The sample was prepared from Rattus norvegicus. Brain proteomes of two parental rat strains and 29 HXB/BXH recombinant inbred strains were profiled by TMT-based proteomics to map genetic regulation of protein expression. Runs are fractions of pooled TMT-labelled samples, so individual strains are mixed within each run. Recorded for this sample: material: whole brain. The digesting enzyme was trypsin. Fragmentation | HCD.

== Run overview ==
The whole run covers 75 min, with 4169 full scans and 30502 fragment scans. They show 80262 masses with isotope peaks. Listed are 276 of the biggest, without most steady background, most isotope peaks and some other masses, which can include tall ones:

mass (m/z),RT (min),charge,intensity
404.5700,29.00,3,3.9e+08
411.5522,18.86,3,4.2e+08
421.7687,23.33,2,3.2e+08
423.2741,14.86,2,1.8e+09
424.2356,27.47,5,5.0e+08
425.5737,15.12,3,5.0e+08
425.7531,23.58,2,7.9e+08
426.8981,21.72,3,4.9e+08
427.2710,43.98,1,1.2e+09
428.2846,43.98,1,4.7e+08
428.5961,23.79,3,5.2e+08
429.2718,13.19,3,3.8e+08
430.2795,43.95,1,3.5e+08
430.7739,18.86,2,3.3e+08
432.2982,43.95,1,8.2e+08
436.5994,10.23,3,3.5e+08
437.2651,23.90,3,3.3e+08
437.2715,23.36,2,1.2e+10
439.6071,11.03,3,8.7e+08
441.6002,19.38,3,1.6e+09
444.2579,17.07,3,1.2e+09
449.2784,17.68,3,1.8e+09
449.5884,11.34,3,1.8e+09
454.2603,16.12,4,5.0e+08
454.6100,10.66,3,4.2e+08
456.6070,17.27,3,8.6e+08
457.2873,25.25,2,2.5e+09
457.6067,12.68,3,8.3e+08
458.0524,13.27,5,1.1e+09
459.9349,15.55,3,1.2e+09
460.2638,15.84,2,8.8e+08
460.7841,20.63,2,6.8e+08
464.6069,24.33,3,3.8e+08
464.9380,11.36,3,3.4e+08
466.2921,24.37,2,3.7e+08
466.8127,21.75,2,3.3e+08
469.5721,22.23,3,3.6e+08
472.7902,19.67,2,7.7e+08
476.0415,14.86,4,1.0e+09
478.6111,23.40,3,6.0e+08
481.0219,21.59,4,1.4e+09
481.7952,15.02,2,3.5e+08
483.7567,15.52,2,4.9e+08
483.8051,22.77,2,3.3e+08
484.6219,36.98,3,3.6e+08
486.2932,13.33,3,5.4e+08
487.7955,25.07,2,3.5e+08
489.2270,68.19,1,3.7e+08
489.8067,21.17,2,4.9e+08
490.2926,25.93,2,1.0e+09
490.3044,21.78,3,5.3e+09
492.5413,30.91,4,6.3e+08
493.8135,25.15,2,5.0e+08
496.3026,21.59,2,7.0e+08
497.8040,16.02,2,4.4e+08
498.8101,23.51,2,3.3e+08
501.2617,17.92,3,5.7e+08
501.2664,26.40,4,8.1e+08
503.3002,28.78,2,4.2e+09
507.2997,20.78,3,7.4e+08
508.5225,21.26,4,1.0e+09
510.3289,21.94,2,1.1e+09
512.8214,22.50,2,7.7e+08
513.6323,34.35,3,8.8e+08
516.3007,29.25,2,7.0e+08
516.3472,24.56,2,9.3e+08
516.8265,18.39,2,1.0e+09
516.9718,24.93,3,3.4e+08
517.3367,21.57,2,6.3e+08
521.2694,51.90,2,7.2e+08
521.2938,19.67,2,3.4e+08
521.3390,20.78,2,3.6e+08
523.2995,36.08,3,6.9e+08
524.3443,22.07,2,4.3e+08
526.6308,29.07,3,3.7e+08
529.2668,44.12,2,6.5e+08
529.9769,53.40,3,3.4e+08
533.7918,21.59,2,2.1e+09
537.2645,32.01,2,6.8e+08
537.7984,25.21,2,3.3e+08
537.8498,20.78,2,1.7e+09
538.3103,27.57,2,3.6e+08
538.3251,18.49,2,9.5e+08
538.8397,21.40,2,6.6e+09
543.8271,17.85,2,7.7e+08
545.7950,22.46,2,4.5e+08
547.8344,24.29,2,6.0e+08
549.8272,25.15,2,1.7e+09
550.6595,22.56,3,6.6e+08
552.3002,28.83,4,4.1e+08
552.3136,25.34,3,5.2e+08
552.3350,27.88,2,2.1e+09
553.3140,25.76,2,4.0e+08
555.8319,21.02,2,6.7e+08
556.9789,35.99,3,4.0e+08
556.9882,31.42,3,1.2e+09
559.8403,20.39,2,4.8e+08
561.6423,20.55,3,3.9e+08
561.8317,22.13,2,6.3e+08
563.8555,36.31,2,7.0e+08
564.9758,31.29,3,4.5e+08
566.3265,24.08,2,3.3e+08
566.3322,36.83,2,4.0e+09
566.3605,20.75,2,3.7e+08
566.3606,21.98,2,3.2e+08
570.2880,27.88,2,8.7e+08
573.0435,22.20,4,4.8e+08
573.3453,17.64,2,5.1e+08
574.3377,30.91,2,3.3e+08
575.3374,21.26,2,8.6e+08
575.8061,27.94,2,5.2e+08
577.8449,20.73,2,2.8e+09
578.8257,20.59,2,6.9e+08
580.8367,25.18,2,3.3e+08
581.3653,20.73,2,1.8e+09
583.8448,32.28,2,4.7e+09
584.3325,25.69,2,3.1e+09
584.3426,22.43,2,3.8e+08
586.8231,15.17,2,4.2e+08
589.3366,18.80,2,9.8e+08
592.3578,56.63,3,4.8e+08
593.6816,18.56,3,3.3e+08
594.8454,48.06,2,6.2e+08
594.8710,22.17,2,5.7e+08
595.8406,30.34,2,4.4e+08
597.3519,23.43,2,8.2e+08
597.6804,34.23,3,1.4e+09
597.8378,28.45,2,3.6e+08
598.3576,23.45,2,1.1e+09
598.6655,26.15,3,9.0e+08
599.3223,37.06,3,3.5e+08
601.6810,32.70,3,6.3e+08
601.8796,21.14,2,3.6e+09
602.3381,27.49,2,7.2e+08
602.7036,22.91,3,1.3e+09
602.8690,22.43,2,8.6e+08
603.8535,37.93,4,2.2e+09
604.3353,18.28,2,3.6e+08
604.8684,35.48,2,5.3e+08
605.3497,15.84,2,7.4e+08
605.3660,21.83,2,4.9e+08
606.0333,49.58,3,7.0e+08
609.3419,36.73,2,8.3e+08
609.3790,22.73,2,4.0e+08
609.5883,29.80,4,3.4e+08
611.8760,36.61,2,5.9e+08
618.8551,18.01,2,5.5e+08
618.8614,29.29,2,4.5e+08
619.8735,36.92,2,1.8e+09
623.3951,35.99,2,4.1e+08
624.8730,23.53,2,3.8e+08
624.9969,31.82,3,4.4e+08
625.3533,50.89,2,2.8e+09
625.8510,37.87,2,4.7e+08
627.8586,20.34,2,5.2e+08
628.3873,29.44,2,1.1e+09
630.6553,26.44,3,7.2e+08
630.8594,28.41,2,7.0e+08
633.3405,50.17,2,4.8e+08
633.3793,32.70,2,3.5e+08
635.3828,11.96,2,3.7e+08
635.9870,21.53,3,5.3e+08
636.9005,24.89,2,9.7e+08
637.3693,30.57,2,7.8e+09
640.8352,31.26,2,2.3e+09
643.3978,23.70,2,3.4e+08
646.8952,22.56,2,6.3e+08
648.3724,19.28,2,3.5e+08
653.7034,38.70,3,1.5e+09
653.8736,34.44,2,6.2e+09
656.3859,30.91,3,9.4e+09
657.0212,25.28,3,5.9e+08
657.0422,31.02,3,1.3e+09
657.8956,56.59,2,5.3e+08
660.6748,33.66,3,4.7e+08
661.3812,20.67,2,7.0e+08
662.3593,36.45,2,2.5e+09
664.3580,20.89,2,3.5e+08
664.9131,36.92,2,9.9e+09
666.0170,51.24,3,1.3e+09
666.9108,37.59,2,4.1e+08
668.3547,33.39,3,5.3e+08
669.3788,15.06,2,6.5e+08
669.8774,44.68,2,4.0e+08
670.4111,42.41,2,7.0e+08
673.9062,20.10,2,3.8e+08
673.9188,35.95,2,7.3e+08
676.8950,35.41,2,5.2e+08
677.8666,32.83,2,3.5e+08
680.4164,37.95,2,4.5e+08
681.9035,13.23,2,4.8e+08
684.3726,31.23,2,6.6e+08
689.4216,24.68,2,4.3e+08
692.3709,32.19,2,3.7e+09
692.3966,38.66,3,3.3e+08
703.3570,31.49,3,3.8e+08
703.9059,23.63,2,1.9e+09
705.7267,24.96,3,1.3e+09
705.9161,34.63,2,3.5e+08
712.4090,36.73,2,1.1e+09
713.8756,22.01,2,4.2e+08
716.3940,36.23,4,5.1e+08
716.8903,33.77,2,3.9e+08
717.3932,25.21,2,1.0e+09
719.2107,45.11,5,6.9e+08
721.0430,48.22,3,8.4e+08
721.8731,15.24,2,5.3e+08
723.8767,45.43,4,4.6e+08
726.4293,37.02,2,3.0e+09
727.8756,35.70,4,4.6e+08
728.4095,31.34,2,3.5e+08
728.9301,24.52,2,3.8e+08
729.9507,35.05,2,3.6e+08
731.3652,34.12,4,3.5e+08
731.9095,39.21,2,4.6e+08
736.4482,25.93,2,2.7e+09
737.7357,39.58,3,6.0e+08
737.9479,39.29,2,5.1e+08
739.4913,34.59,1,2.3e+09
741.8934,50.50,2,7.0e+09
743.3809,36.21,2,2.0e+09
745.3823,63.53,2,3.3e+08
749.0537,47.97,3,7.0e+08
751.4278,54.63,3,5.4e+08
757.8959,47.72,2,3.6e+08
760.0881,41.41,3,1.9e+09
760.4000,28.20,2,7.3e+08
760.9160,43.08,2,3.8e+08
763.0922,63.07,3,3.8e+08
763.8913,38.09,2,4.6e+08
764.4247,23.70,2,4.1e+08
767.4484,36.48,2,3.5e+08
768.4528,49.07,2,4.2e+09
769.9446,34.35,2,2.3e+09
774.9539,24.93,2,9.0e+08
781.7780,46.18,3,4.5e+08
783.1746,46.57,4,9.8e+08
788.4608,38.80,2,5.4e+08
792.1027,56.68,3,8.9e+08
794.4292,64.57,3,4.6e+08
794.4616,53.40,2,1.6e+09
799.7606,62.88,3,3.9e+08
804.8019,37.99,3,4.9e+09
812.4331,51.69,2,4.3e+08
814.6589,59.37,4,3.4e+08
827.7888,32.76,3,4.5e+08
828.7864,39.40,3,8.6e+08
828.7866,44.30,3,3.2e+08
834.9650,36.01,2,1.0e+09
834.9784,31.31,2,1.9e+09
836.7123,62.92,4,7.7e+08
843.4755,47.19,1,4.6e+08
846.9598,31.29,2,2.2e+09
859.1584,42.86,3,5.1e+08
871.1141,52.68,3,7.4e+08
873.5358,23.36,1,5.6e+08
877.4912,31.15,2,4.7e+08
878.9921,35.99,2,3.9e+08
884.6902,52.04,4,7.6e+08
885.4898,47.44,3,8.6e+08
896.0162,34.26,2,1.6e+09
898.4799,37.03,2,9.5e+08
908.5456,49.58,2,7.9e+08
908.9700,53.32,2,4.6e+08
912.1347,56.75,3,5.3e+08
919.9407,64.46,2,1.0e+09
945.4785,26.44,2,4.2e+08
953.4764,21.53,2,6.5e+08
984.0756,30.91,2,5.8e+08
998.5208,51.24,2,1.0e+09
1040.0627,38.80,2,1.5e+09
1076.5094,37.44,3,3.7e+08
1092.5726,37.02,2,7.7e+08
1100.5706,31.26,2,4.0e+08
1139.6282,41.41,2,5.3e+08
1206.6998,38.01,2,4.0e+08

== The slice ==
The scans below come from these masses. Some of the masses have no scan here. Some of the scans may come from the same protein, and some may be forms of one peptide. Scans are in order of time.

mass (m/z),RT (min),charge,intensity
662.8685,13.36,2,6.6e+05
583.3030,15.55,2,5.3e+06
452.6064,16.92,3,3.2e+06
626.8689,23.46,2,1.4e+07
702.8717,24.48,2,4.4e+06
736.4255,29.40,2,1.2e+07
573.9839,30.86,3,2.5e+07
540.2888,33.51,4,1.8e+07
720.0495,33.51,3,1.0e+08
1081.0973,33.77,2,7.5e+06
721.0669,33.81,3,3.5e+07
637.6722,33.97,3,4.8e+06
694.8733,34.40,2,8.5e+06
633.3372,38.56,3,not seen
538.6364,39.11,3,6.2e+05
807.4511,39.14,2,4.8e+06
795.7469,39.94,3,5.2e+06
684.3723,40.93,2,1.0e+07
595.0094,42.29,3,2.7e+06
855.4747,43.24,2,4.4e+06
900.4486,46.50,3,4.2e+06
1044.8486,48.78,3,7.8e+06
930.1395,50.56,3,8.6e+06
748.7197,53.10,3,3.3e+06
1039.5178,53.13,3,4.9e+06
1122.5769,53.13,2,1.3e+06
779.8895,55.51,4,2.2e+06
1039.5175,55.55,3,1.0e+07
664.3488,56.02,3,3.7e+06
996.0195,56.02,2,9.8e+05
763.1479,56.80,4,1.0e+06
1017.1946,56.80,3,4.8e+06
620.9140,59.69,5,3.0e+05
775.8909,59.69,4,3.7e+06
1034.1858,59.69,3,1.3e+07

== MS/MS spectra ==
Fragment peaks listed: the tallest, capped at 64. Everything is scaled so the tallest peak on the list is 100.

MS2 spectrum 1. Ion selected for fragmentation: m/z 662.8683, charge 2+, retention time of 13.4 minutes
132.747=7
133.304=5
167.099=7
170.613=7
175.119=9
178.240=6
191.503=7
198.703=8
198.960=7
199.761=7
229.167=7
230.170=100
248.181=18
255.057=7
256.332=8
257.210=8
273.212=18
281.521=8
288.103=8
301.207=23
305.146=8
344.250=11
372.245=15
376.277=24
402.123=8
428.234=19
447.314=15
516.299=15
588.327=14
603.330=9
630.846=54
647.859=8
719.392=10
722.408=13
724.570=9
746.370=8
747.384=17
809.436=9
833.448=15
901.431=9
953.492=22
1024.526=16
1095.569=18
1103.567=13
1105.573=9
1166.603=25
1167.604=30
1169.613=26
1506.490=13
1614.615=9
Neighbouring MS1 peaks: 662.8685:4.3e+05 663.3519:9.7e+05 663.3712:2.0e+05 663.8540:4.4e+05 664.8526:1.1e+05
Call: [TMT6plex]-AAGSSGSMAK[TMT6plex]
P(correct): 99%
From: Neuron navigator 1 (Nav1, D4A5I4)
Ion assignments: y1+ 376.277, y2+ 447.314, y5+ 722.408, y6+ 809.436, y8+ 953.492, y9+ 1024.526, b1+ 301.207, b2+ 372.245, b4+ 516.299, b5+ 603.330, b7+ 747.384, a1+ 273.212, a2+ 344.250, a7+ 719.392, cleaved tag 230.170

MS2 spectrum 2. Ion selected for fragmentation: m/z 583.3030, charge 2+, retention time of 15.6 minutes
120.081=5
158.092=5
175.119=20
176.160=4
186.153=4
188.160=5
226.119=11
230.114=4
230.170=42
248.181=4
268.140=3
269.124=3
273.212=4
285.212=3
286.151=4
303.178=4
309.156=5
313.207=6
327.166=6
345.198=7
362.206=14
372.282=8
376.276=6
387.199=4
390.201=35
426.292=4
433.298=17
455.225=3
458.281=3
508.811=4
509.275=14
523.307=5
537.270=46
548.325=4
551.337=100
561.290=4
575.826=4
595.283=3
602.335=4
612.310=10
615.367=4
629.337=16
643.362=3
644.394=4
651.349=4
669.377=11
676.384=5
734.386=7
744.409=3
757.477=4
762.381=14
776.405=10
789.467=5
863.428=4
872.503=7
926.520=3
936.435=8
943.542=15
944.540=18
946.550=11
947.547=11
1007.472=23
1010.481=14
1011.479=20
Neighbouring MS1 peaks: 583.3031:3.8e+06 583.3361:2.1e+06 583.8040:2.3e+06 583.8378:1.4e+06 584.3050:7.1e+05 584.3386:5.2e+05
Call: [TMT6plex]-C[Carbamidomethyl]FPQTQR
P(correct): 99%
From: Adenylate cyclase type 9 (Adcy9, M0R5U4)
Ion assignments: y1+ 175.119, y2+ 303.178, y5+ 629.337, y6+ 776.405, b1+ 390.201, b2+ 537.270, b4+ 762.381, b5+ 863.428, y1-NH3+ 158.092, y2-NH3+ 286.151, y3-NH3+ 387.199, y5-NH3+ 612.310, a1+ 362.206, a2+ 509.275, a4+ 734.386, internal PQT-H2O 309.156, internal PQT 327.166, internal PQTQ 455.225, F immonium 120.081, cleaved tag 230.170

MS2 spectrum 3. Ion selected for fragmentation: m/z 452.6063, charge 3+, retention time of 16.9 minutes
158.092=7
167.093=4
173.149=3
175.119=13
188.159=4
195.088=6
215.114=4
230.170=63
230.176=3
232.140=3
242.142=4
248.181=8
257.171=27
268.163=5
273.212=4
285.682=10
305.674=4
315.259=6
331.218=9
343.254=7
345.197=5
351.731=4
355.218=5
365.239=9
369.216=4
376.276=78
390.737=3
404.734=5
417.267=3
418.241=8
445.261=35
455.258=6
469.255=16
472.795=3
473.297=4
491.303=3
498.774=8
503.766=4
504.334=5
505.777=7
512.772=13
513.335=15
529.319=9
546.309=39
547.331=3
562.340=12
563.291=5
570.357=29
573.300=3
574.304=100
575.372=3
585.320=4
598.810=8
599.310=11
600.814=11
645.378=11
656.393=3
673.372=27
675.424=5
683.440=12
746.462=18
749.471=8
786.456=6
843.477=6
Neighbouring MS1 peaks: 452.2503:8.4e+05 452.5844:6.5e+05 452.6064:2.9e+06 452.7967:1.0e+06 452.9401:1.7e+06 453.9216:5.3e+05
Call: [TMT6plex]-TNEVLGHK[TMT6plex]
P(correct): 99%
From: non-specific serine/threonine protein kinase (Ttbk2, A0A8I6AER0)
Ion assignments: y1+ 376.276, y2+ 513.335, y2++ 257.171, y3+ 570.357, y3++ 285.682, y4+ 683.440, b1+ 331.218, b2+ 445.261, b3+ 574.304, b4+ 673.372, b5+ 786.456, b6+ 843.477, a2+ 417.267, a3+ 546.309, a4+ 645.378, internal GH-CO 167.093, internal GH 195.088, cleaved tag 230.170

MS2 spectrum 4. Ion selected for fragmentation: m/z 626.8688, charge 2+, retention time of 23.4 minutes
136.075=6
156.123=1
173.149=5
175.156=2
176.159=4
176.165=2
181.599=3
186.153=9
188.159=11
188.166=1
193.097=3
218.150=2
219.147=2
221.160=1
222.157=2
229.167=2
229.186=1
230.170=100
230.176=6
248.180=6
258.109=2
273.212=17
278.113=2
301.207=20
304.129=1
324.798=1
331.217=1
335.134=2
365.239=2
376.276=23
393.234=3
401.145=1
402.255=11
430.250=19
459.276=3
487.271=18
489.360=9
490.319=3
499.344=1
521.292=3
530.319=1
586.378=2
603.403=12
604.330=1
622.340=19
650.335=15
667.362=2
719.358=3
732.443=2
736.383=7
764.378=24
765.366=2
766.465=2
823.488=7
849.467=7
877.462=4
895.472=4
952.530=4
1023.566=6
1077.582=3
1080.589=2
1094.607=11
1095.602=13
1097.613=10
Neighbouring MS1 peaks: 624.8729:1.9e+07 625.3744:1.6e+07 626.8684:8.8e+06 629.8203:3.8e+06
Call: [TMT6plex]-AEGYNLK[TMT6plex]
P(correct): 99%
From: Serine/threonine-protein phosphatase 2A 55 kDa regulatory subunit B delta isoform (Ppp2r2d, P56932)
Ion assignments: y1+ 376.276, y2+ 489.360, y3+ 603.403, y4+ 766.465, y5+ 823.488, y6+ 952.530, b1+ 301.207, b2+ 430.250, b3+ 487.271, b4+ 650.335, b5+ 764.378, b6+ 877.462, y3-NH3+ 586.378, a1+ 273.212, a2+ 402.255, a3+ 459.276, a4+ 622.340, a5+ 736.383, a6+ 849.467, internal YN 278.113, internal GYN 335.134, Y immonium 136.075, cleaved tag 230.170

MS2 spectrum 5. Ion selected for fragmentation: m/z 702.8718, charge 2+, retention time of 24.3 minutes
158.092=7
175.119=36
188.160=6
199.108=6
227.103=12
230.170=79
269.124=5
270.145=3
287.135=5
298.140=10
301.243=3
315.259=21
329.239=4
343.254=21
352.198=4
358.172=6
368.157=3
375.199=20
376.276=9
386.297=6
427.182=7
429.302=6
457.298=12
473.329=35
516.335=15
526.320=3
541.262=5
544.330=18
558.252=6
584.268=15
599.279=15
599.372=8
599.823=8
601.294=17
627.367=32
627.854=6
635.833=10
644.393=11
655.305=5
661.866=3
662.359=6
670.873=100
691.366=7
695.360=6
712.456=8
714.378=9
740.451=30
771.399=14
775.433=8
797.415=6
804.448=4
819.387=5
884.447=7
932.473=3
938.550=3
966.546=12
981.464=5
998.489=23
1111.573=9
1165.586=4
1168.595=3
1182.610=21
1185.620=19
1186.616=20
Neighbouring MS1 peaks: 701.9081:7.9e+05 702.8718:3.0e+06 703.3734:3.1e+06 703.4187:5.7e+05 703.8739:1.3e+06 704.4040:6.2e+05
Call: [TMT6plex]-LNSM[Oxidation]LPEAER
P(correct): 99%
From: BLOC-1-related complex subunit 5 (Borcs5, F7EXS9)
Ion assignments: y1+ 175.119, y3+ 375.199, y5+ 601.294, y6+ 714.378, b1+ 343.254, b2+ 457.298, b3+ 544.330, b4+ 691.366, b5+ 804.448, y1-NH3+ 158.092, y2-NH3+ 287.135, y3-NH3+ 358.172, y5-NH3+ 584.268, y7-CH4SO+ 797.415, y8-CH4SO+ 884.447, y9-CH4SO+ 998.489, b3-H2O+ 526.320, b4-CH4SO+ 627.367, b5-CH4SO+ 740.451, b7-CH4SO+ 966.546, a1+ 315.259, a2+ 429.302, a3+ 516.335, parent-CH4SO++ 670.873, internal PEA 298.140, internal PEAE 427.182, cleaved tag 230.170

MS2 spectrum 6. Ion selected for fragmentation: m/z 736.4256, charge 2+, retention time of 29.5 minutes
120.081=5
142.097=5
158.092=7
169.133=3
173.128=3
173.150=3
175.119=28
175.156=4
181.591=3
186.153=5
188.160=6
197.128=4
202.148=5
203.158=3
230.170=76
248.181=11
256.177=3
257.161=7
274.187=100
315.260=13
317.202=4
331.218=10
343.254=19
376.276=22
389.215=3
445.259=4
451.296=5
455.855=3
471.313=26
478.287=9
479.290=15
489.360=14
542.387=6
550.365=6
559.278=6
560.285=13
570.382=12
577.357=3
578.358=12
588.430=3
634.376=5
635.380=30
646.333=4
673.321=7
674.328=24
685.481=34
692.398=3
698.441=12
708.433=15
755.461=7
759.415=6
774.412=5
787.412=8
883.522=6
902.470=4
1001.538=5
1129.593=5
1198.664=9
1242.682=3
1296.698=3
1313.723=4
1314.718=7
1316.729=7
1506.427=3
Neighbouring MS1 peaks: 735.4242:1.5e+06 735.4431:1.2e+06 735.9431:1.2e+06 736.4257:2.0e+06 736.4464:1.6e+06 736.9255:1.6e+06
Call: [TMT6plex]-LQVQGQSIDVR
P(correct): 99%
From: Solute carrier family 25 member 14 (Slc25a14, A0A8I6A296)
Ion assignments: y1+ 175.119, y2+ 274.187, y3+ 389.215, y7+ 774.412, y8+ 902.470, y9+ 1001.538, y10+ 1129.593, b1+ 343.254, b2+ 471.313, b3+ 570.382, b4+ 698.441, b5+ 755.461, b6+ 883.522, b9+ 1198.664, y1-NH3+ 158.092, y2-H2O+ 256.177, y2-NH3+ 257.161, a1+ 315.260, a3+ 542.387, cleaved tag 230.170

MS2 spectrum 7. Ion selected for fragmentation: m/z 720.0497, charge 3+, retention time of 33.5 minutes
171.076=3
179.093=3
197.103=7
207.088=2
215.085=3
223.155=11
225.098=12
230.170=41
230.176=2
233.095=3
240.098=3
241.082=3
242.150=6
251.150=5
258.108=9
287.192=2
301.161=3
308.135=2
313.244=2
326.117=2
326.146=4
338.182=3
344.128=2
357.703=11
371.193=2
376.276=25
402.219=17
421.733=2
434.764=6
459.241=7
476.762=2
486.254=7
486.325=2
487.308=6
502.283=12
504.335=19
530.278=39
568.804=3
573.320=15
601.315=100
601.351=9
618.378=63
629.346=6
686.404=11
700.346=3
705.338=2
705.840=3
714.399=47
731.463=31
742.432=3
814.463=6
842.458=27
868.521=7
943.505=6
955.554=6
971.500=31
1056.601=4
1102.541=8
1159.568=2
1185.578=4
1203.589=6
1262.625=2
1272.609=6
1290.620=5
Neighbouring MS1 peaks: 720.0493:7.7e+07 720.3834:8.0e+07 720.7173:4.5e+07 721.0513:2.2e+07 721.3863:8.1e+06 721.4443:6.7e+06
Call: [TMT6plex]-GDGAALQEMTSHINQK[TMT6plex]
P(correct): 99%
From: Pre-rRNA-processing protein TSR2 homolog (Tsr2, A0A8I5ZLR7)
Ion assignments: y1+ 376.276, y2+ 504.335, y3+ 618.378, y4+ 731.463, y5+ 868.521, y5++ 434.764, y6+ 955.554, y7+ 1056.601, b1+ 287.192, b2+ 402.219, b3+ 459.241, b4+ 530.278, b5+ 601.315, b6+ 714.399, b7+ 842.458, b8+ 971.500, b9+ 1102.541, b10+ 1203.589, b11+ 1290.620, y2-H2O+ 486.325, y2-NH3+ 487.308, y3-NH3+ 601.351, b10-H2O+ 1185.578, b11-H2O+ 1272.609, b12-H2O++ 705.338, a4+ 502.283, a5+ 573.320, a6+ 686.404, a7+ 814.463, a8+ 943.505, a11+ 1262.625, internal SH-CO 197.103, internal SH-H2O 207.088, internal MT-H2O 215.085, internal HI-CO 223.155, internal SH 225.098, internal MT 233.095, internal QE-H2O 240.098, internal LQ 242.150, internal HI 251.150, internal QE 258.108, internal TSH-H2O 308.135, internal TSH 326.146, internal SHI 338.182, internal LQE 371.193, cleaved tag 230.170, b12-H2O++ isotope 705.840

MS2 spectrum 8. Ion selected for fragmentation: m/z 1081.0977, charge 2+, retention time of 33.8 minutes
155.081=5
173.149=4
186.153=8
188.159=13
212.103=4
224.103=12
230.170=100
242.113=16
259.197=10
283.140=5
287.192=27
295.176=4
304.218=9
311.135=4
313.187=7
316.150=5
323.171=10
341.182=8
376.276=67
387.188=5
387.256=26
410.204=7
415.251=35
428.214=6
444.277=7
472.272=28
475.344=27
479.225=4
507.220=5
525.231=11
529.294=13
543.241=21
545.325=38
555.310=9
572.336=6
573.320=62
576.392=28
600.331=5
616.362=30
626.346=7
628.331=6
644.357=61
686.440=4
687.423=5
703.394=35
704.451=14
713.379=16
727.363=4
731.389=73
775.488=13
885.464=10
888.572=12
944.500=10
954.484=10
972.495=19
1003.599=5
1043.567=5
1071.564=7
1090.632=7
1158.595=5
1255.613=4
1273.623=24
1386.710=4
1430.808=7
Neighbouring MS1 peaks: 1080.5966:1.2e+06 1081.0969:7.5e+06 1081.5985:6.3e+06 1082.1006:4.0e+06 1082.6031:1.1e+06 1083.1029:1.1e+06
Call: [TMT6plex]-GQGTASPGSVSDLAQTVK[TMT6plex]
P(correct): 99%
From: Adenylate cyclase type 9 (Adcy9, M0R5U4)
Ion assignments: y1+ 376.276, y2+ 475.344, y3+ 576.392, y4+ 704.451, y5+ 775.488, y6+ 888.572, y7+ 1003.599, y8+ 1090.632, y12+ 1430.808, b1+ 287.192, b2+ 415.251, b3+ 472.272, b4+ 573.320, b5+ 644.357, b6+ 731.389, b8+ 885.464, b9+ 972.495, b10+ 1071.564, b11+ 1158.595, b12+ 1273.623, b13+ 1386.710, y4-H2O+ 686.440, y4-NH3+ 687.423, b4-H2O+ 555.310, b5-H2O+ 626.346, b6-H2O+ 713.379, b9-H2O+ 954.484, b12-H2O+ 1255.613, a1+ 259.197, a2+ 387.256, a3+ 444.277, a4+ 545.325, a5+ 616.362, a6+ 703.394, a9+ 944.500, a10+ 1043.567, internal PG 155.081, internal SPG-H2O 224.103, internal SPG 242.113, internal LAQ 313.187, internal SDL 316.150, internal PGSV 341.182, internal SDLA 387.188, internal DLAQ 428.214, internal PGSVSD 543.241, cleaved tag 230.170

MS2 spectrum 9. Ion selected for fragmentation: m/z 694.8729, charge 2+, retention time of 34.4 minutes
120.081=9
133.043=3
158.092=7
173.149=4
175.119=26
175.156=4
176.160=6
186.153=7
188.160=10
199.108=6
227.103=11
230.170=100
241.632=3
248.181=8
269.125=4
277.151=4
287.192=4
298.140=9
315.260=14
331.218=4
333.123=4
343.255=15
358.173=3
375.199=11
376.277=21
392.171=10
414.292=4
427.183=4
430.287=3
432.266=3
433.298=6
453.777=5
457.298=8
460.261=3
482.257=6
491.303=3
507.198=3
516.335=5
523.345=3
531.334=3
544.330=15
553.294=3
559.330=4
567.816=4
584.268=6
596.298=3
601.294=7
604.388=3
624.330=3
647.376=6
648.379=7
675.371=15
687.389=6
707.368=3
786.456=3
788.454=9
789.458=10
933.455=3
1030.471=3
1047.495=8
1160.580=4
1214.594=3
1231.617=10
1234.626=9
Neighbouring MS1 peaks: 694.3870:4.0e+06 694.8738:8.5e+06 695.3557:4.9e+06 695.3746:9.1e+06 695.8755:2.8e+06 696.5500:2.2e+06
Compared with scan 5, this peptide measures about 16.00 Da lighter. Shared peaks include scan 5's b1+, b2+, b3+, y1+, y3+ and y5+. Moved by the same mass: that scan's b4+ to 675.371, b5+ to 788.454.
Call: [TMT6plex]-LNSMLPEAER
P(correct): 99%
From: BLOC-1-related complex subunit 5 (Borcs5, F7EXS9)
Ion assignments: y1+ 175.119, y3+ 375.199, y5+ 601.294, b1+ 343.255, b2+ 457.298, b3+ 544.330, b4+ 675.371, b5+ 788.454, y1-NH3+ 158.092, y3-NH3+ 358.173, y5-NH3+ 584.268, a1+ 315.260, a3+ 516.335, a4+ 647.376, internal PEA 298.140, internal NSM 333.123, internal PEAE 427.183, cleaved tag 230.170
Likely also present: [TMT6plex]-LSEAGVLDK[TMT6plex] (2+), giving y1+ 376.277, b2+ 430.287, y2+ 491.303, b3+ 559.330, y3+ 604.388, b5+ 687.389, b6+ 786.456

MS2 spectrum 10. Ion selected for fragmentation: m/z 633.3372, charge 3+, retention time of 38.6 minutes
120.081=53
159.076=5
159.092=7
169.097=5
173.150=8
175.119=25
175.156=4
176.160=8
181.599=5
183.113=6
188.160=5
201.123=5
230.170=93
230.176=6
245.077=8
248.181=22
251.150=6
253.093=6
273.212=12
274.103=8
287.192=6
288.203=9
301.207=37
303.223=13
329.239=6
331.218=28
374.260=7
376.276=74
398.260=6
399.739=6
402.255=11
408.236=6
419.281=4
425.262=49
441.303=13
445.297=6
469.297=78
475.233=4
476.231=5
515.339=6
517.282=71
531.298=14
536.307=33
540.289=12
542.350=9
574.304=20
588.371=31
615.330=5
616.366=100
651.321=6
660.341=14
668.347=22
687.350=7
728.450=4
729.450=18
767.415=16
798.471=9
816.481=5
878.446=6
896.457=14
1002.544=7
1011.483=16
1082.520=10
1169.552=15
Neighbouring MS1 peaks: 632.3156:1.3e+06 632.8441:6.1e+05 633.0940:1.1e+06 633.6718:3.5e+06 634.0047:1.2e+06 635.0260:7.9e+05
Call: [TMT6plex]-APAFLSADEVQDHLR
P(correct): 99%
From: Ketimine reductase mu-crystallin (Crym, Q9QYU4)
Ion assignments: y1+ 175.119, y2+ 288.203, y3+ 425.262, y4+ 540.289, y5+ 668.347, y6+ 767.415, y7+ 896.457, y8+ 1011.483, y9+ 1082.520, y10+ 1169.552, b1+ 301.207, b2+ 398.260, b3+ 469.297, b4+ 616.366, b5+ 729.450, b6+ 816.481, b8+ 1002.544, y3-NH3+ 408.236, y5-NH3+ 651.321, y7-H2O+ 878.446, b6-H2O+ 798.471, a1+ 273.212, a3+ 441.303, a4+ 588.371, internal SA 159.076, internal PA 169.097, internal LS-H2O 183.113, internal LS 201.123, internal DE 245.077, internal HL 251.150, internal DH 253.093, internal SAD 274.103, F immonium 120.081, cleaved tag 230.170

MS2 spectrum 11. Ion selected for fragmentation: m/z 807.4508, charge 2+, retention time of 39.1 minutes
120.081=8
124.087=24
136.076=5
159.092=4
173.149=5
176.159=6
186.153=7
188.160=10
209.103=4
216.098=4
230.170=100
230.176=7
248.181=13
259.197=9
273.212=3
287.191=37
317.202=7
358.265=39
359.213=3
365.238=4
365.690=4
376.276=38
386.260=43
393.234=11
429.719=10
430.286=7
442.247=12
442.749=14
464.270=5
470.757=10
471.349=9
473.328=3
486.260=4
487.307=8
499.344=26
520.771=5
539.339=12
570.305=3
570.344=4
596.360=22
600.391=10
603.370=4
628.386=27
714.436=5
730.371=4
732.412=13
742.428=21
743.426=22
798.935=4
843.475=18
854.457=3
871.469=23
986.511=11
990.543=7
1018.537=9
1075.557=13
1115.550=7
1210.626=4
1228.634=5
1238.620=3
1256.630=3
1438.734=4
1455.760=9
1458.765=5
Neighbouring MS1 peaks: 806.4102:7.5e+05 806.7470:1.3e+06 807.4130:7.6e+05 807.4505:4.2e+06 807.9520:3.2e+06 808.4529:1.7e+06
Call: [TMT6plex]-GVLENEFGYK[TMT6plex]
P(correct): 99%
From: Interleukin-1 receptor accessory protein (Il1rap, F1M9B9)
Ion assignments: y1+ 376.276, y2+ 539.339, y3+ 596.360, y4+ 743.426, y6+ 986.511, y7+ 1115.550, y8+ 1228.634, b1+ 287.191, b2+ 386.260, b3+ 499.344, b4+ 628.386, b5+ 742.428, b6+ 871.469, b7+ 1018.537, b8+ 1075.557, b9+ 1238.620, y8-H2O+ 1210.626, a1+ 259.197, a2+ 358.265, a3+ 471.349, a4+ 600.391, a5+ 714.436, a6+ 843.475, a7+ 990.543, parent-NH3++ 798.935, F immonium 120.081, Y immonium 136.076, cleaved tag 230.170

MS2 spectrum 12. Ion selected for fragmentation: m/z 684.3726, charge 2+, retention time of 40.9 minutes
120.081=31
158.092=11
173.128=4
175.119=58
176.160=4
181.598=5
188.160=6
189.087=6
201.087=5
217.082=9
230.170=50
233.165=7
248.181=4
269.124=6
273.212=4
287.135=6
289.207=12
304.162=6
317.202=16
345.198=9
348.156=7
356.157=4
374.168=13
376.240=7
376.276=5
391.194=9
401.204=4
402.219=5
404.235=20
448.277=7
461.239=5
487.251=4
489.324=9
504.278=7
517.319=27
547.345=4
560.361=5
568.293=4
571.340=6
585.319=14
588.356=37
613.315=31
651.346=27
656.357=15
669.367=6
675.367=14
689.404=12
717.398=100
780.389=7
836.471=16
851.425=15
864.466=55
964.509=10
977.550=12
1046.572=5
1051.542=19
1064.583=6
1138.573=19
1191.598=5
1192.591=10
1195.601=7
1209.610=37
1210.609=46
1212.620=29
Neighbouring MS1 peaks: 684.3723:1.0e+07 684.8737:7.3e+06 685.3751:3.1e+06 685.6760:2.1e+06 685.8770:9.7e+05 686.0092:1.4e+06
Call: [TMT6plex]-SSLAEFISER
P(correct): 99%
From: GPI-anchor transamidase component PIGU (Pigu, Q8CHJ1)
Ion assignments: y1+ 175.119, y2+ 304.162, y3+ 391.194, y4+ 504.278, y5+ 651.346, y6+ 780.389, y7+ 851.425, y8+ 964.509, y9+ 1051.542, b1+ 317.202, b2+ 404.235, b3+ 517.319, b4+ 588.356, b5+ 717.398, b6+ 864.466, b7+ 977.550, b8+ 1064.583, y1-NH3+ 158.092, y2-NH3+ 287.135, y3-NH3+ 374.168, y4-NH3+ 487.251, b8-H2O+ 1046.572, a1+ 289.207, a2+ 376.240, a3+ 489.324, a4+ 560.361, a5+ 689.404, a6+ 836.471, parent-H2O++ 675.367, internal SE-CO 189.087, internal AE 201.087, internal SE 217.082, internal AEF 348.156, internal SLAE 401.204, internal LAEF 461.239, F immonium 120.081, cleaved tag 230.170

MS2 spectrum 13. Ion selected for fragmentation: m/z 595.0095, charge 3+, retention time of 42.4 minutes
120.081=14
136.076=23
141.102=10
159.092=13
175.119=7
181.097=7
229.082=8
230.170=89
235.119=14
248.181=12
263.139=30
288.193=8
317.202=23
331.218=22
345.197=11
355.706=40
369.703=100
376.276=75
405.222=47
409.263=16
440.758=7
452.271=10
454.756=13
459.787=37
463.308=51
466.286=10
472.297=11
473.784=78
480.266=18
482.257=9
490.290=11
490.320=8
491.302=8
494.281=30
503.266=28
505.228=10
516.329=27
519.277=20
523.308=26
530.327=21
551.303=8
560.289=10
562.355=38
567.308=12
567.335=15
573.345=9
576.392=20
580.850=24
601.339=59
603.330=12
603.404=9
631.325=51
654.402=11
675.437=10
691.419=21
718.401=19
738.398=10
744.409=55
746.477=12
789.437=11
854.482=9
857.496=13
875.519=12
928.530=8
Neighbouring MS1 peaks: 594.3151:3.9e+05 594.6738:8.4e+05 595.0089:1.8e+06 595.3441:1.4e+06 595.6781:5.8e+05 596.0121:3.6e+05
Call: [TMT6plex]-LEEHAVEALWK[TMT6plex]
P(correct): 99%
From: Tuberin (Tsc2, P49816)
Ion assignments: y1+ 376.276, y2+ 562.355, y3+ 675.437, y4+ 746.477, y5+ 875.519, b2+ 472.297, b3+ 601.339, b4+ 738.398, b4++ 369.703, b5++ 405.222, b6++ 454.756, b7++ 519.277, a3+ 573.345, W immonium 159.092, cleaved tag 230.170

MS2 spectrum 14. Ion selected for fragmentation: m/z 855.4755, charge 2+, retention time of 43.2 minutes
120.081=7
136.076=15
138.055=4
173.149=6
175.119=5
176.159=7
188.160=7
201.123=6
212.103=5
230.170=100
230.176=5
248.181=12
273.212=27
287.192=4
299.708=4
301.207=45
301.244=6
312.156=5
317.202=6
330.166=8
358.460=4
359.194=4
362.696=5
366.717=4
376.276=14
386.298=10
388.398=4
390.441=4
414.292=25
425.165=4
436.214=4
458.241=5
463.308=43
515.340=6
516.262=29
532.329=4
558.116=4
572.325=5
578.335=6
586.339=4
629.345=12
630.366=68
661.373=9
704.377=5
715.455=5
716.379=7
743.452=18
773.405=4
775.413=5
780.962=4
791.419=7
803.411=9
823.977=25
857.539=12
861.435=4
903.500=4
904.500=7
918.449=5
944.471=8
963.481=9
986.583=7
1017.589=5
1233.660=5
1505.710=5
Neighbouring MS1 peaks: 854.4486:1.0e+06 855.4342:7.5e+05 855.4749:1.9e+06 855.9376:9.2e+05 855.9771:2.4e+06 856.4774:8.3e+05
Call: [TMT6plex]-AITDIIEM[Oxidation]DSK[TMT6plex]
P(correct): 99%
From: RAB guanine nucleotide exchange factor 1 (Rabgef1, A0A8I6ABA8)
Ion assignments: y1+ 376.276, y2+ 463.308, y3+ 578.335, b1+ 301.207, b2+ 414.292, b3+ 515.340, b4+ 630.366, b5+ 743.452, y4-CH4SO+ 661.373, y6-CH4SO+ 903.500, a1+ 273.212, a2+ 386.298, a5+ 715.455, internal ITD-H2O 312.156, internal ITD 330.166, cleaved tag 230.170

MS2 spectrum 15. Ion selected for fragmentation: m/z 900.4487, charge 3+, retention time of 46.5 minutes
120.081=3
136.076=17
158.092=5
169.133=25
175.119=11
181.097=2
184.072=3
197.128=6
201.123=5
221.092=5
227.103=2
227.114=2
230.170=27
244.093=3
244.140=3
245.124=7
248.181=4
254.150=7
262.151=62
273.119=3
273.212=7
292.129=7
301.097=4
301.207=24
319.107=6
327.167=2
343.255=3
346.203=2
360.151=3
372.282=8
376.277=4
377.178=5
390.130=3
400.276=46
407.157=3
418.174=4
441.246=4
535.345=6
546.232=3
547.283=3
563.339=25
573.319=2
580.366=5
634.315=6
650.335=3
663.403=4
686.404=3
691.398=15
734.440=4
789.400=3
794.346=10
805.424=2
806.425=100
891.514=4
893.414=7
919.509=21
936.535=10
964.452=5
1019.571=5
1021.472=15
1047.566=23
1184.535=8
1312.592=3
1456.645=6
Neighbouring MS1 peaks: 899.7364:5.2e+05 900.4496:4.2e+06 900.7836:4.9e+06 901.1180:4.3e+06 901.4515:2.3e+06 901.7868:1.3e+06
Call: [TMT6plex]-AVYQDLQPVGSGAYGAVC[Carbamidomethyl]SAVDSR
P(correct): 99%
From: Mitogen-activated protein kinase 12 (Mapk12, Q63538)
Ion assignments: y1+ 175.119, y2+ 262.151, y3+ 377.178, y5+ 547.283, y6+ 634.315, y7+ 794.346, y8+ 893.414, y9+ 964.452, y10+ 1021.472, y11+ 1184.535, y13+ 1312.592, y15+ 1456.645, b1+ 301.207, b2+ 400.276, b3+ 563.339, b4+ 691.398, b5+ 806.425, b6+ 919.509, b7+ 1047.566, y1-NH3+ 158.092, y2-H2O+ 244.140, y2-NH3+ 245.124, y3-NH3+ 360.151, b5-NH3+ 789.400, a1+ 273.212, a2+ 372.282, a3+ 535.345, a4+ 663.403, a6+ 891.514, a7+ 1019.571, internal PV-CO 169.133, internal PV 197.128, internal YG 221.092, internal QD 244.093, internal PVG 254.150, internal GSGA 273.119, internal YQ 292.129, internal C[Carbamidomethyl]SA-H2O 301.097, internal C[Carbamidomethyl]SA 319.107, internal YQD 407.157, internal AVC[Carbamidomethyl]S 418.174, Y immonium 136.076, cleaved tag 230.170

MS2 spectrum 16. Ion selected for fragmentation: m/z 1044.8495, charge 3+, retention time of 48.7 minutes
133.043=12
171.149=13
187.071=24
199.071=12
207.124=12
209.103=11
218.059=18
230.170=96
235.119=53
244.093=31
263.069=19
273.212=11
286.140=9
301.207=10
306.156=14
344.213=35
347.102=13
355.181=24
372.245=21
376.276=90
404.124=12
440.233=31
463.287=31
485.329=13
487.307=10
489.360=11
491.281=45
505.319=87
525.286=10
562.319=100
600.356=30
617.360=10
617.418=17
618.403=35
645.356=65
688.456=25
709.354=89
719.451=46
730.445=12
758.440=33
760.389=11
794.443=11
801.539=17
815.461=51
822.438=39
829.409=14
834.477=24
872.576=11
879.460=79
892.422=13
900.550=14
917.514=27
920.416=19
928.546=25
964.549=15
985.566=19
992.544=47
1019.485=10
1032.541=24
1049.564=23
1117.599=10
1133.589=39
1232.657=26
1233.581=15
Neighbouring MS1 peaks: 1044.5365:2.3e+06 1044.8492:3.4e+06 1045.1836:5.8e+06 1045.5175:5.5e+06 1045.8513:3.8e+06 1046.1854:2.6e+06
Call: [TMT6plex]-NFAM[Oxidation]IGLGC[Carbamidomethyl]GEGGEVVVTDM[Oxidation]DTIEK[TMT6plex]
P(correct): 75%
Alternatives: [TMT6plex]-NFAM[Oxidation]IGLGC[Carbamidomethyl]GEGGEITVTDMDTIEK[TMT6plex] 20%
Another sequence also explains some of the peaks.
From: Ubiquitin-like modifier-activating enzyme 1 (Uba1, Q5U300), if the peptide is right
Ion assignments for the first candidate: y1+ 376.276, y2+ 505.319, y3+ 618.403, y4+ 719.451, y5+ 834.477, b1+ 344.213, b2+ 491.281, b3+ 562.319, b4+ 709.354, b5+ 822.438, b6+ 879.460, b7+ 992.544, b8+ 1049.564, y2-H2O+ 487.307, y6-CH4SO+ 917.514, y8-CH4SO+ 1133.589, y9-CH4SO+ 1232.657, b4-CH4SO+ 645.356, b5-CH4SO+ 758.440, b6-CH4SO+ 815.461, b7-CH4SO+ 928.546, b8-CH4SO+ 985.566, b8-NH3+ 1032.541, a2+ 463.287, a5+ 794.443, a7+ 964.549, internal GE 187.071, internal GC[Carbamidomethyl] 218.059, internal GEG 244.093, internal DM[Oxidation] 263.069, internal GEV 286.140, internal C[Carbamidomethyl]GE 347.102, internal GC[Carbamidomethyl]GE 404.124, C(cam) immonium 133.043, cleaved tag 230.170

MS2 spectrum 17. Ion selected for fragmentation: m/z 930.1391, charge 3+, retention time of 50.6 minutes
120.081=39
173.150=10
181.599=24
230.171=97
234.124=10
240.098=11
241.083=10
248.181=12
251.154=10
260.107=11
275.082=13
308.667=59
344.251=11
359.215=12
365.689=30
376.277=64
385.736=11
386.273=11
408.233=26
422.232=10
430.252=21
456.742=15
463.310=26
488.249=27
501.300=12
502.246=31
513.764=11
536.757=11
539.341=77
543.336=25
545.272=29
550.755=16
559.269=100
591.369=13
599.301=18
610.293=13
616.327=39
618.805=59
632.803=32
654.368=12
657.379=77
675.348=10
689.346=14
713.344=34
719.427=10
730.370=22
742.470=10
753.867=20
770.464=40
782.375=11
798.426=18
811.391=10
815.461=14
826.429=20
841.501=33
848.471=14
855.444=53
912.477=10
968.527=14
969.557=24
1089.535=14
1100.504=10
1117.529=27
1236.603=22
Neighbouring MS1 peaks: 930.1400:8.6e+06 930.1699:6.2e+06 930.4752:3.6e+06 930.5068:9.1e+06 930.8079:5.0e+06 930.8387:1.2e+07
Call: [TMT6plex]-RDDNIC[Carbamidomethyl]NFLEGGSLIGGSDYK[TMT6plex]
P(correct): 99%
From: Adaptor related protein complex 3 subunit sigma 2 (Ap3s2, A0A0G2K302)
Ion assignments: y1+ 376.277, y2+ 539.341, y3+ 654.368, y5+ 798.426, y6+ 855.444, y7+ 968.527, b1+ 386.273, b2+ 501.300, b2++ 251.154, b3+ 616.327, b3++ 308.667, b4+ 730.370, b4++ 365.689, b5++ 422.232, b6++ 502.246, b7+ 1117.529, b7++ 559.269, b8++ 632.803, b9++ 689.346, b10++ 753.867, b11++ 782.375, b3-NH3+ 599.301, b4-NH3+ 713.344, b5-NH3+ 826.429, b7-NH3+ 1100.504, b7-NH3++ 550.755, a7+ 1089.535, internal C[Carbamidomethyl]N 275.082, F immonium 120.081, cleaved tag 230.171
Likely also present: [TMT6plex]-EALNLAQMQEQTLQLEQQSK[TMT6plex] (3+), giving b2+ 430.252, y2+ 463.310, b3+ 543.336, y3+ 591.369, b4+ 657.379, y4+ 719.427, b5+ 770.464, b6+ 841.501, y5+ 848.471, b7+ 969.557

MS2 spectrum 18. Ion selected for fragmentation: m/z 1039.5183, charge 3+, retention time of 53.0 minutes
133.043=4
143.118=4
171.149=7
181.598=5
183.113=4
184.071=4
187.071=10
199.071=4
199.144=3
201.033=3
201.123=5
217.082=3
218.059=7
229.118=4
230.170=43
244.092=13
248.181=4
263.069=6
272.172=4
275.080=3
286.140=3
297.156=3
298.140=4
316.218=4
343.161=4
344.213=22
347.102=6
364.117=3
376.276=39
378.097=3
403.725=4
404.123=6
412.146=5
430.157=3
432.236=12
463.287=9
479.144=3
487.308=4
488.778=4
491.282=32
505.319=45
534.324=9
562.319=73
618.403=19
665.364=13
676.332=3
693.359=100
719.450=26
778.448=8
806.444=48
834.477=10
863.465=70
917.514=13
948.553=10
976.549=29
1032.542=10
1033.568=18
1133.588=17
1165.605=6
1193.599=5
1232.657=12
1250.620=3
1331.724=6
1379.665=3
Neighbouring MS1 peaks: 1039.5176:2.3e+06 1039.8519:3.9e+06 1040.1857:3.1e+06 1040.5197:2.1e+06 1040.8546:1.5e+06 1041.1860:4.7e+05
Call: [TMT6plex]-NFAMIGLGC[Carbamidomethyl]GEGGEVVVTDM[Oxidation]DTIEK[TMT6plex]
P(correct): 75%
Alternatives: [TMT6plex]-NFAMIGLGC[Carbamidomethyl]GEGGEITVTDMDTIEK[TMT6plex] 20%
Another sequence also explains some of the peaks.
From: Ubiquitin-like modifier-activating enzyme 1 (Uba1, Q5U300), if the peptide is right
Ion assignments for the first candidate: y1+ 376.276, y2+ 505.319, y3+ 618.403, y4+ 719.450, y5+ 834.477, b1+ 344.213, b2+ 491.282, b3+ 562.319, b4+ 693.359, b5+ 806.444, b6+ 863.465, b7+ 976.549, b8+ 1033.568, b9+ 1193.599, b10+ 1250.620, b11+ 1379.665, y2-H2O+ 487.308, y6-CH4SO+ 917.514, y7-CH4SO+ 1032.542, y8-CH4SO+ 1133.588, y9-CH4SO+ 1232.657, y10-CH4SO+ 1331.724, b4-NH3+ 676.332, a1+ 316.218, a2+ 463.287, a3+ 534.324, a4+ 665.364, a5+ 778.448, a7+ 948.553, a9+ 1165.605, internal VV-CO 171.149, internal VT-H2O 183.113, internal GE 187.071, internal TD-H2O 199.071, internal VV 199.144, internal VT 201.123, internal TD 217.082, internal GC[Carbamidomethyl] 218.059, internal EV 229.118, internal GEG 244.092, internal DM[Oxidation] 263.069, internal GC[Carbamidomethyl]G 275.080, internal GEV 286.140, internal GGEV 343.161, internal C[Carbamidomethyl]GE 347.102, internal TDM[Oxidation] 364.117, internal DM[Oxidation]D 378.097, internal GC[Carbamidomethyl]GE 404.123, internal TDM[Oxidation]D 479.144, C(cam) immonium 133.043, cleaved tag 230.170

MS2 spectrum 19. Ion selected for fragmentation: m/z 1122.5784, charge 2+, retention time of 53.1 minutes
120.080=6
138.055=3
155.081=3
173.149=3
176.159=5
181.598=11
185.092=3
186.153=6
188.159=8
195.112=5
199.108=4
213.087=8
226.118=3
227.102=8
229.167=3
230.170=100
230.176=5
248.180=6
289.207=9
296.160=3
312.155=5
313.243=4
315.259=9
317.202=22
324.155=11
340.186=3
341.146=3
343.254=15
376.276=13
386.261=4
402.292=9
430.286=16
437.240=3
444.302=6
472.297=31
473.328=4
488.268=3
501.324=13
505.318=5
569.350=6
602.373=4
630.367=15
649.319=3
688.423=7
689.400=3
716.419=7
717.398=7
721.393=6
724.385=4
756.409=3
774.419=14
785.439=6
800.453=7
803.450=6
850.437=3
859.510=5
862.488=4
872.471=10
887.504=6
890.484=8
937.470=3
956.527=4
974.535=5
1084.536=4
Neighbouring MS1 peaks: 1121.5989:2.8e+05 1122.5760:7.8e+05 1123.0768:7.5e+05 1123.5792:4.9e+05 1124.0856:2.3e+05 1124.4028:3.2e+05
Call: [TMT6plex]-SLAESGLSWFSESEEK[TMT6plex]
P(correct): 99%
From: Neuron navigator 1 (Nav1, D4A5I4)
Ion assignments: y1+ 376.276, y2+ 505.318, y4+ 721.393, y5+ 850.437, y6+ 937.470, y7+ 1084.536, b1+ 317.202, b2+ 430.286, b3+ 501.324, b4+ 630.367, b5+ 717.398, b6+ 774.419, b7+ 887.504, b8+ 974.535, b6-H2O+ 756.409, b8-H2O+ 956.527, a1+ 289.207, a2+ 402.292, a3+ 473.328, a4+ 602.373, a5+ 689.400, a7+ 859.510, F immonium 120.080, cleaved tag 230.170

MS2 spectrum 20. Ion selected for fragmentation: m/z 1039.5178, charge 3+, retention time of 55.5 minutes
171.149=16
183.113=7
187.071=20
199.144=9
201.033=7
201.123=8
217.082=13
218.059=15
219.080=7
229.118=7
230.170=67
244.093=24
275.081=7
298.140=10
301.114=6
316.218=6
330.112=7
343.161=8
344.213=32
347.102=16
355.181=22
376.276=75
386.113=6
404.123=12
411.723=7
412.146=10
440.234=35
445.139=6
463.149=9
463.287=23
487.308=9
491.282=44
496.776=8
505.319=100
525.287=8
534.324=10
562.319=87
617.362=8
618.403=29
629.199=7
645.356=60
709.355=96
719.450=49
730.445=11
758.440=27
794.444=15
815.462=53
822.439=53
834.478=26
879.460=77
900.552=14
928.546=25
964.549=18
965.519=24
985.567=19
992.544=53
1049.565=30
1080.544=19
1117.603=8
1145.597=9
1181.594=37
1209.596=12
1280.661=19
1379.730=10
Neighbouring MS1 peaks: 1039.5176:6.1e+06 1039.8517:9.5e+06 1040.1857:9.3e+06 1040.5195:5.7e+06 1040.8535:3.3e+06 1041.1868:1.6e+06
Call: [TMT6plex]-NFAM[Oxidation]IGLGC[Carbamidomethyl]GEGGEVVVTDMDTIEK[TMT6plex]
P(correct): 99%
From: Ubiquitin-like modifier-activating enzyme 1 (Uba1, Q5U300)
Ion assignments: y1+ 376.276, y2+ 505.319, y3+ 618.403, y4+ 719.450, y5+ 834.478, y6+ 965.519, y7+ 1080.544, y8+ 1181.594, y9+ 1280.661, y10+ 1379.730, b1+ 344.213, b2+ 491.282, b3+ 562.319, b4+ 709.355, b5+ 822.439, b6+ 879.460, b7+ 992.544, b8+ 1049.565, b9+ 1209.596, y2-H2O+ 487.308, b4-CH4SO+ 645.356, b5-CH4SO+ 758.440, b6-CH4SO+ 815.462, b7-CH4SO+ 928.546, b8-CH4SO+ 985.567, b9-CH4SO+ 1145.597, a1+ 316.218, a2+ 463.287, a3+ 534.324, a5+ 794.444, a7+ 964.549, internal VV-CO 171.149, internal VT-H2O 183.113, internal GE 187.071, internal VV 199.144, internal VT 201.123, internal TD 217.082, internal GC[Carbamidomethyl] 218.059, internal AM[Oxidation] 219.080, internal EV 229.118, internal GEG 244.093, internal GC[Carbamidomethyl]G 275.081, internal GEGG 301.114, internal GGEV 343.161, internal C[Carbamidomethyl]GE 347.102, internal GC[Carbamidomethyl]GE 404.123, internal TDMD 463.149, cleaved tag 230.170

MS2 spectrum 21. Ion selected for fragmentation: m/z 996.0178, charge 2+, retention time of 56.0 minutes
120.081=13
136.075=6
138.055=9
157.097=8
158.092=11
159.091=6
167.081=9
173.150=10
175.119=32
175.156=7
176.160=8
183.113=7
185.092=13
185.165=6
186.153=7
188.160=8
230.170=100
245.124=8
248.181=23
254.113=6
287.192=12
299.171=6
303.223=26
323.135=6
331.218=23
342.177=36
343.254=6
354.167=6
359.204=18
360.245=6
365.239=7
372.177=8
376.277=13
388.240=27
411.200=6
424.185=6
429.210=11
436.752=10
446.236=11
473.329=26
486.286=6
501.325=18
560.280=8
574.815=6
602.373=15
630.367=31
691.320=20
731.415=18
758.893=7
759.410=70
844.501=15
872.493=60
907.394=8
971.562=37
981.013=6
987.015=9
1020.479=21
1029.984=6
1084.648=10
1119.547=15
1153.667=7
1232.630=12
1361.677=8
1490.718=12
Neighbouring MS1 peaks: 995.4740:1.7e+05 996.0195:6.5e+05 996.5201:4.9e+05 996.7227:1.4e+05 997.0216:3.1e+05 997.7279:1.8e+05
Call: [TMT6plex]-TGLEELVLSEMNSPSR
P(correct): 99%
From: GRIP1-associated protein 1 (Gripap1, Q9JHZ4)
Ion assignments: y1+ 175.119, y3+ 359.204, y4+ 446.236, y5+ 560.280, y6+ 691.320, y8+ 907.394, y9+ 1020.479, y10+ 1119.547, y11+ 1232.630, y12+ 1361.677, y13+ 1490.718, b1+ 331.218, b2+ 388.240, b3+ 501.325, b4+ 630.367, b5+ 759.410, b6+ 872.493, b7+ 971.562, b8+ 1084.648, y1-NH3+ 158.092, y2-NH3+ 245.124, y3-NH3+ 342.177, y4-NH3+ 429.210, b9-H2O+ 1153.667, a1+ 303.223, a2+ 360.245, a3+ 473.329, a4+ 602.373, a5+ 731.415, a6+ 844.501, parent-H2O++ 987.015, internal SP-CO 157.097, internal SP-H2O 167.081, internal SP 185.092, internal LEE-H2O 354.167, internal LEE 372.177, cleaved tag 230.170

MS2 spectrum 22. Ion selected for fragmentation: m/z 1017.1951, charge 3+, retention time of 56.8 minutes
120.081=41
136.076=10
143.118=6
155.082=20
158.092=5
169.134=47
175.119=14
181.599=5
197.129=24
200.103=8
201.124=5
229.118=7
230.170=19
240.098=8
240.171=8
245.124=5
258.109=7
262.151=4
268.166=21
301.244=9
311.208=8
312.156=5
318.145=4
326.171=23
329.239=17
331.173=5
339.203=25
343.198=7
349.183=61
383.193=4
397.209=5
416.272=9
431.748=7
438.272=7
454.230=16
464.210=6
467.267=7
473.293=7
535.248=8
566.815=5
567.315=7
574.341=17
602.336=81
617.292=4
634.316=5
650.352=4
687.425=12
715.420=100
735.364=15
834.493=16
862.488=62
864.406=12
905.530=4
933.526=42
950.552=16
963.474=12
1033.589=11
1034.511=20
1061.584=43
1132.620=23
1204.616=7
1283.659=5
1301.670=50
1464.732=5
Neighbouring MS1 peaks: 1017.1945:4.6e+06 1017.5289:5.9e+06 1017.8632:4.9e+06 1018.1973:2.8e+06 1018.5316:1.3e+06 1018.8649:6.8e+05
Call: [TMT6plex]-VSGELFAQAPVEQYPGIAVETVADSSR
P(correct): 99%
From: Adaptin ear-binding coat-associated protein 1 (Necap1, P69682)
Ion assignments: y1+ 175.119, y2+ 262.151, y3+ 349.183, y4+ 464.210, y5+ 535.248, y6+ 634.316, y7+ 735.364, y8+ 864.406, y9+ 963.474, y10+ 1034.511, y12+ 1204.616, y13+ 1301.670, y14+ 1464.732, b1+ 329.239, b2+ 416.272, b3+ 473.293, b4+ 602.336, b5+ 715.420, b6+ 862.488, b7+ 933.526, b8+ 1061.584, b9+ 1132.620, y1-NH3+ 158.092, y2-NH3+ 245.124, y3-H2O+ 331.173, y6-NH3+ 617.292, y13-H2O+ 1283.659, a1+ 301.244, a4+ 574.341, a5+ 687.425, a6+ 834.493, a7+ 905.530, a8+ 1033.589, internal PG 155.082, internal PV-CO 169.134, internal PV 197.129, internal AQ 200.103, internal TV 201.124, internal VE 229.118, internal EQ-H2O 240.098, internal EQ 258.109, internal APV 268.166, internal YPG 318.145, internal PVE 326.171, internal PGIA 339.203, internal APVE 397.209, internal PGIAV 438.272, internal PVEQ 454.230, internal PGIAVE 567.315, F immonium 120.081, Y immonium 136.076, cleaved tag 230.170

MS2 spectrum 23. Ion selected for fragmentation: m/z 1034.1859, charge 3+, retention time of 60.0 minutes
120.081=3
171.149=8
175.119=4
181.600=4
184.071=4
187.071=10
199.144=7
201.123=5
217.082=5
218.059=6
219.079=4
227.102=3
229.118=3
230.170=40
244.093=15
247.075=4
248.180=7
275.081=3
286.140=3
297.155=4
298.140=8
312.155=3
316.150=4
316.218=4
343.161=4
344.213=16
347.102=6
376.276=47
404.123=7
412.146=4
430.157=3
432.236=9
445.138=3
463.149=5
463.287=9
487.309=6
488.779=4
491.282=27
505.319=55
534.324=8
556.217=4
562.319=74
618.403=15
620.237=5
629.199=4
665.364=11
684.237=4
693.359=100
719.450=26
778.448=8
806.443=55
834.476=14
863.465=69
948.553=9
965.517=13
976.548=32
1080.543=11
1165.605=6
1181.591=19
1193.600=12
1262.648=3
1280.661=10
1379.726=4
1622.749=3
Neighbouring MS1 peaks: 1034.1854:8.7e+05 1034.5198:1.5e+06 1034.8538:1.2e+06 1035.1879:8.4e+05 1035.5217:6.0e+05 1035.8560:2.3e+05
Relative to scan 20, this peptide measures about 16.00 Da lighter. Recurring here: that scan's y3+, y4+, y5+, y6+, y7+, y8+, y9+ and y10+. Moved by the same mass: scan 20's b4+ to 693.359, b5+ to 806.443, b6+ to 863.465, b7+ to 976.548, b9+ to 1193.600.
Call: [TMT6plex]-NFAMIGLGC[Carbamidomethyl]GEGGEVVVTDMDTIEK[TMT6plex]
P(correct): 99%
From: Ubiquitin-like modifier-activating enzyme 1 (Uba1, Q5U300)
Ion assignments: y1+ 376.276, y2+ 505.319, y3+ 618.403, y4+ 719.450, y5+ 834.476, y6+ 965.517, y7+ 1080.543, y8+ 1181.591, y9+ 1280.661, y10+ 1379.726, b1+ 344.213, b2+ 491.282, b3+ 562.319, b4+ 693.359, b5+ 806.443, b6+ 863.465, b7+ 976.548, b9+ 1193.600, b14+ 1622.749, y2-H2O+ 487.309, y9-H2O+ 1262.648, a1+ 316.218, a2+ 463.287, a3+ 534.324, a4+ 665.364, a5+ 778.448, a7+ 948.553, a9+ 1165.605, internal VV-CO 171.149, internal GE 187.071, internal VV 199.144, internal VT 201.123, internal TD 217.082, internal GC[Carbamidomethyl] 218.059, internal DM-CO 219.079, internal EV 229.118, internal GEG 244.093, internal DM 247.075, internal GC[Carbamidomethyl]G 275.081, internal GEV 286.140, internal VTD-H2O 298.140, internal VTD 316.150, internal GGEV 343.161, internal C[Carbamidomethyl]GE 347.102, internal GC[Carbamidomethyl]GE 404.123, internal TDMD 463.149, F immonium 120.081, cleaved tag 230.170

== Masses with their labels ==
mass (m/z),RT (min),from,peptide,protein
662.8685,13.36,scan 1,[TMT6plex]-AAGSSGSMAK[TMT6plex],Nav1
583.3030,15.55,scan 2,[TMT6plex]-C[Carbamidomethyl]FPQTQR,Adcy9
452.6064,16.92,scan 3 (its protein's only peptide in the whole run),[TMT6plex]-TNEVLGHK[TMT6plex],Ttbk2 (rests on one peptide)
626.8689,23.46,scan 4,[TMT6plex]-AEGYNLK[TMT6plex],Ppp2r2d
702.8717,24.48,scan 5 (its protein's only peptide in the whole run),[TMT6plex]-LNSM[Oxidation]LPEAER,Borcs5 (rests on one peptide)
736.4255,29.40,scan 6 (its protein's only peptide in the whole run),[TMT6plex]-LQVQGQSIDVR,Slc25a14 (rests on one peptide)
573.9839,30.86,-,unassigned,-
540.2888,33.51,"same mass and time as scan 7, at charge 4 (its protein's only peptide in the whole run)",[TMT6plex]-GDGAALQEMTSHINQK[TMT6plex],Tsr2 (rests on one peptide)
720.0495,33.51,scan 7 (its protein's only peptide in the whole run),[TMT6plex]-GDGAALQEMTSHINQK[TMT6plex],Tsr2 (rests on one peptide)
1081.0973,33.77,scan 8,[TMT6plex]-GQGTASPGSVSDLAQTVK[TMT6plex],Adcy9
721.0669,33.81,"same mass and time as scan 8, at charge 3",[TMT6plex]-GQGTASPGSVSDLAQTVK[TMT6plex],Adcy9
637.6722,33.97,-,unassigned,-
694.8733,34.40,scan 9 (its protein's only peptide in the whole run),[TMT6plex]-LNSMLPEAER,Borcs5 (rests on one peptide)
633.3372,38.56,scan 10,[TMT6plex]-APAFLSADEVQDHLR,Crym
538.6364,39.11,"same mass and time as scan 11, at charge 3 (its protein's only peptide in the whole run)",[TMT6plex]-GVLENEFGYK[TMT6plex],Il1rap (rests on one peptide)
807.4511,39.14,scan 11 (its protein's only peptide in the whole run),[TMT6plex]-GVLENEFGYK[TMT6plex],Il1rap (rests on one peptide)
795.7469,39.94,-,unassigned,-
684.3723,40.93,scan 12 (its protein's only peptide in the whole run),[TMT6plex]-SSLAEFISER,Pigu (rests on one peptide)
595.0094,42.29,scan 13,[TMT6plex]-LEEHAVEALWK[TMT6plex],Tsc2
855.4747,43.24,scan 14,[TMT6plex]-AITDIIEM[Oxidation]DSK[TMT6plex],Rabgef1
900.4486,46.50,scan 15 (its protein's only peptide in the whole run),[TMT6plex]-AVYQDLQPVGSGAYGAVC[Carbamidomethyl]SAVDSR,Mapk12 (rests on one peptide)
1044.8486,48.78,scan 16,[TMT6plex]-NFAM[Oxidation]IGLGC[Carbamidomethyl]GEGGEVVVTDM[Oxidation]DTIEK[TMT6plex] (uncertain),"Uba1, if the peptide is right"
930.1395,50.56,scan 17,[TMT6plex]-RDDNIC[Carbamidomethyl]NFLEGGSLIGGSDYK[TMT6plex],Ap3s2
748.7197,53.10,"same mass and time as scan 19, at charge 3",[TMT6plex]-SLAESGLSWFSESEEK[TMT6plex],Nav1
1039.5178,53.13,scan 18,[TMT6plex]-NFAMIGLGC[Carbamidomethyl]GEGGEVVVTDM[Oxidation]DTIEK[TMT6plex] (uncertain),"Uba1, if the peptide is right"
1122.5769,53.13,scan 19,[TMT6plex]-SLAESGLSWFSESEEK[TMT6plex],Nav1
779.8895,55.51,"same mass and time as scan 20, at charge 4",[TMT6plex]-NFAM[Oxidation]IGLGC[Carbamidomethyl]GEGGEVVVTDMDTIEK[TMT6plex],Uba1
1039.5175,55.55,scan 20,[TMT6plex]-NFAM[Oxidation]IGLGC[Carbamidomethyl]GEGGEVVVTDMDTIEK[TMT6plex],Uba1
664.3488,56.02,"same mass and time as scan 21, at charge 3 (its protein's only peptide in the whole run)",[TMT6plex]-TGLEELVLSEMNSPSR,Gripap1 (rests on one peptide)
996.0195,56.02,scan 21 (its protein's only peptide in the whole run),[TMT6plex]-TGLEELVLSEMNSPSR,Gripap1 (rests on one peptide)
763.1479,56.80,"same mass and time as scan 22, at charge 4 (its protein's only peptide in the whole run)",[TMT6plex]-VSGELFAQAPVEQYPGIAVETVADSSR,Necap1 (rests on one peptide)
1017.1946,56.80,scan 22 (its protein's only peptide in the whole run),[TMT6plex]-VSGELFAQAPVEQYPGIAVETVADSSR,Necap1 (rests on one peptide)
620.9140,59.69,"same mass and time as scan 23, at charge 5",[TMT6plex]-NFAMIGLGC[Carbamidomethyl]GEGGEVVVTDMDTIEK[TMT6plex],Uba1
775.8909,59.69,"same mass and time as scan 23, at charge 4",[TMT6plex]-NFAMIGLGC[Carbamidomethyl]GEGGEVVVTDMDTIEK[TMT6plex],Uba1
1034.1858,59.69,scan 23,[TMT6plex]-NFAMIGLGC[Carbamidomethyl]GEGGEVVVTDMDTIEK[TMT6plex],Uba1

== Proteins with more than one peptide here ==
- Scans 1 and 19: 2 peptides of Neuron navigator 1 (Nav1, D4A5I4). These scans cover residues 329-338 and 744-759 of its 2152 residues.
- Scans 2 and 8: 2 peptides of Adenylate cyclase type 9 (Adcy9, M0R5U4). These scans cover residues 108-114 and 605-622 of its 1373 residues.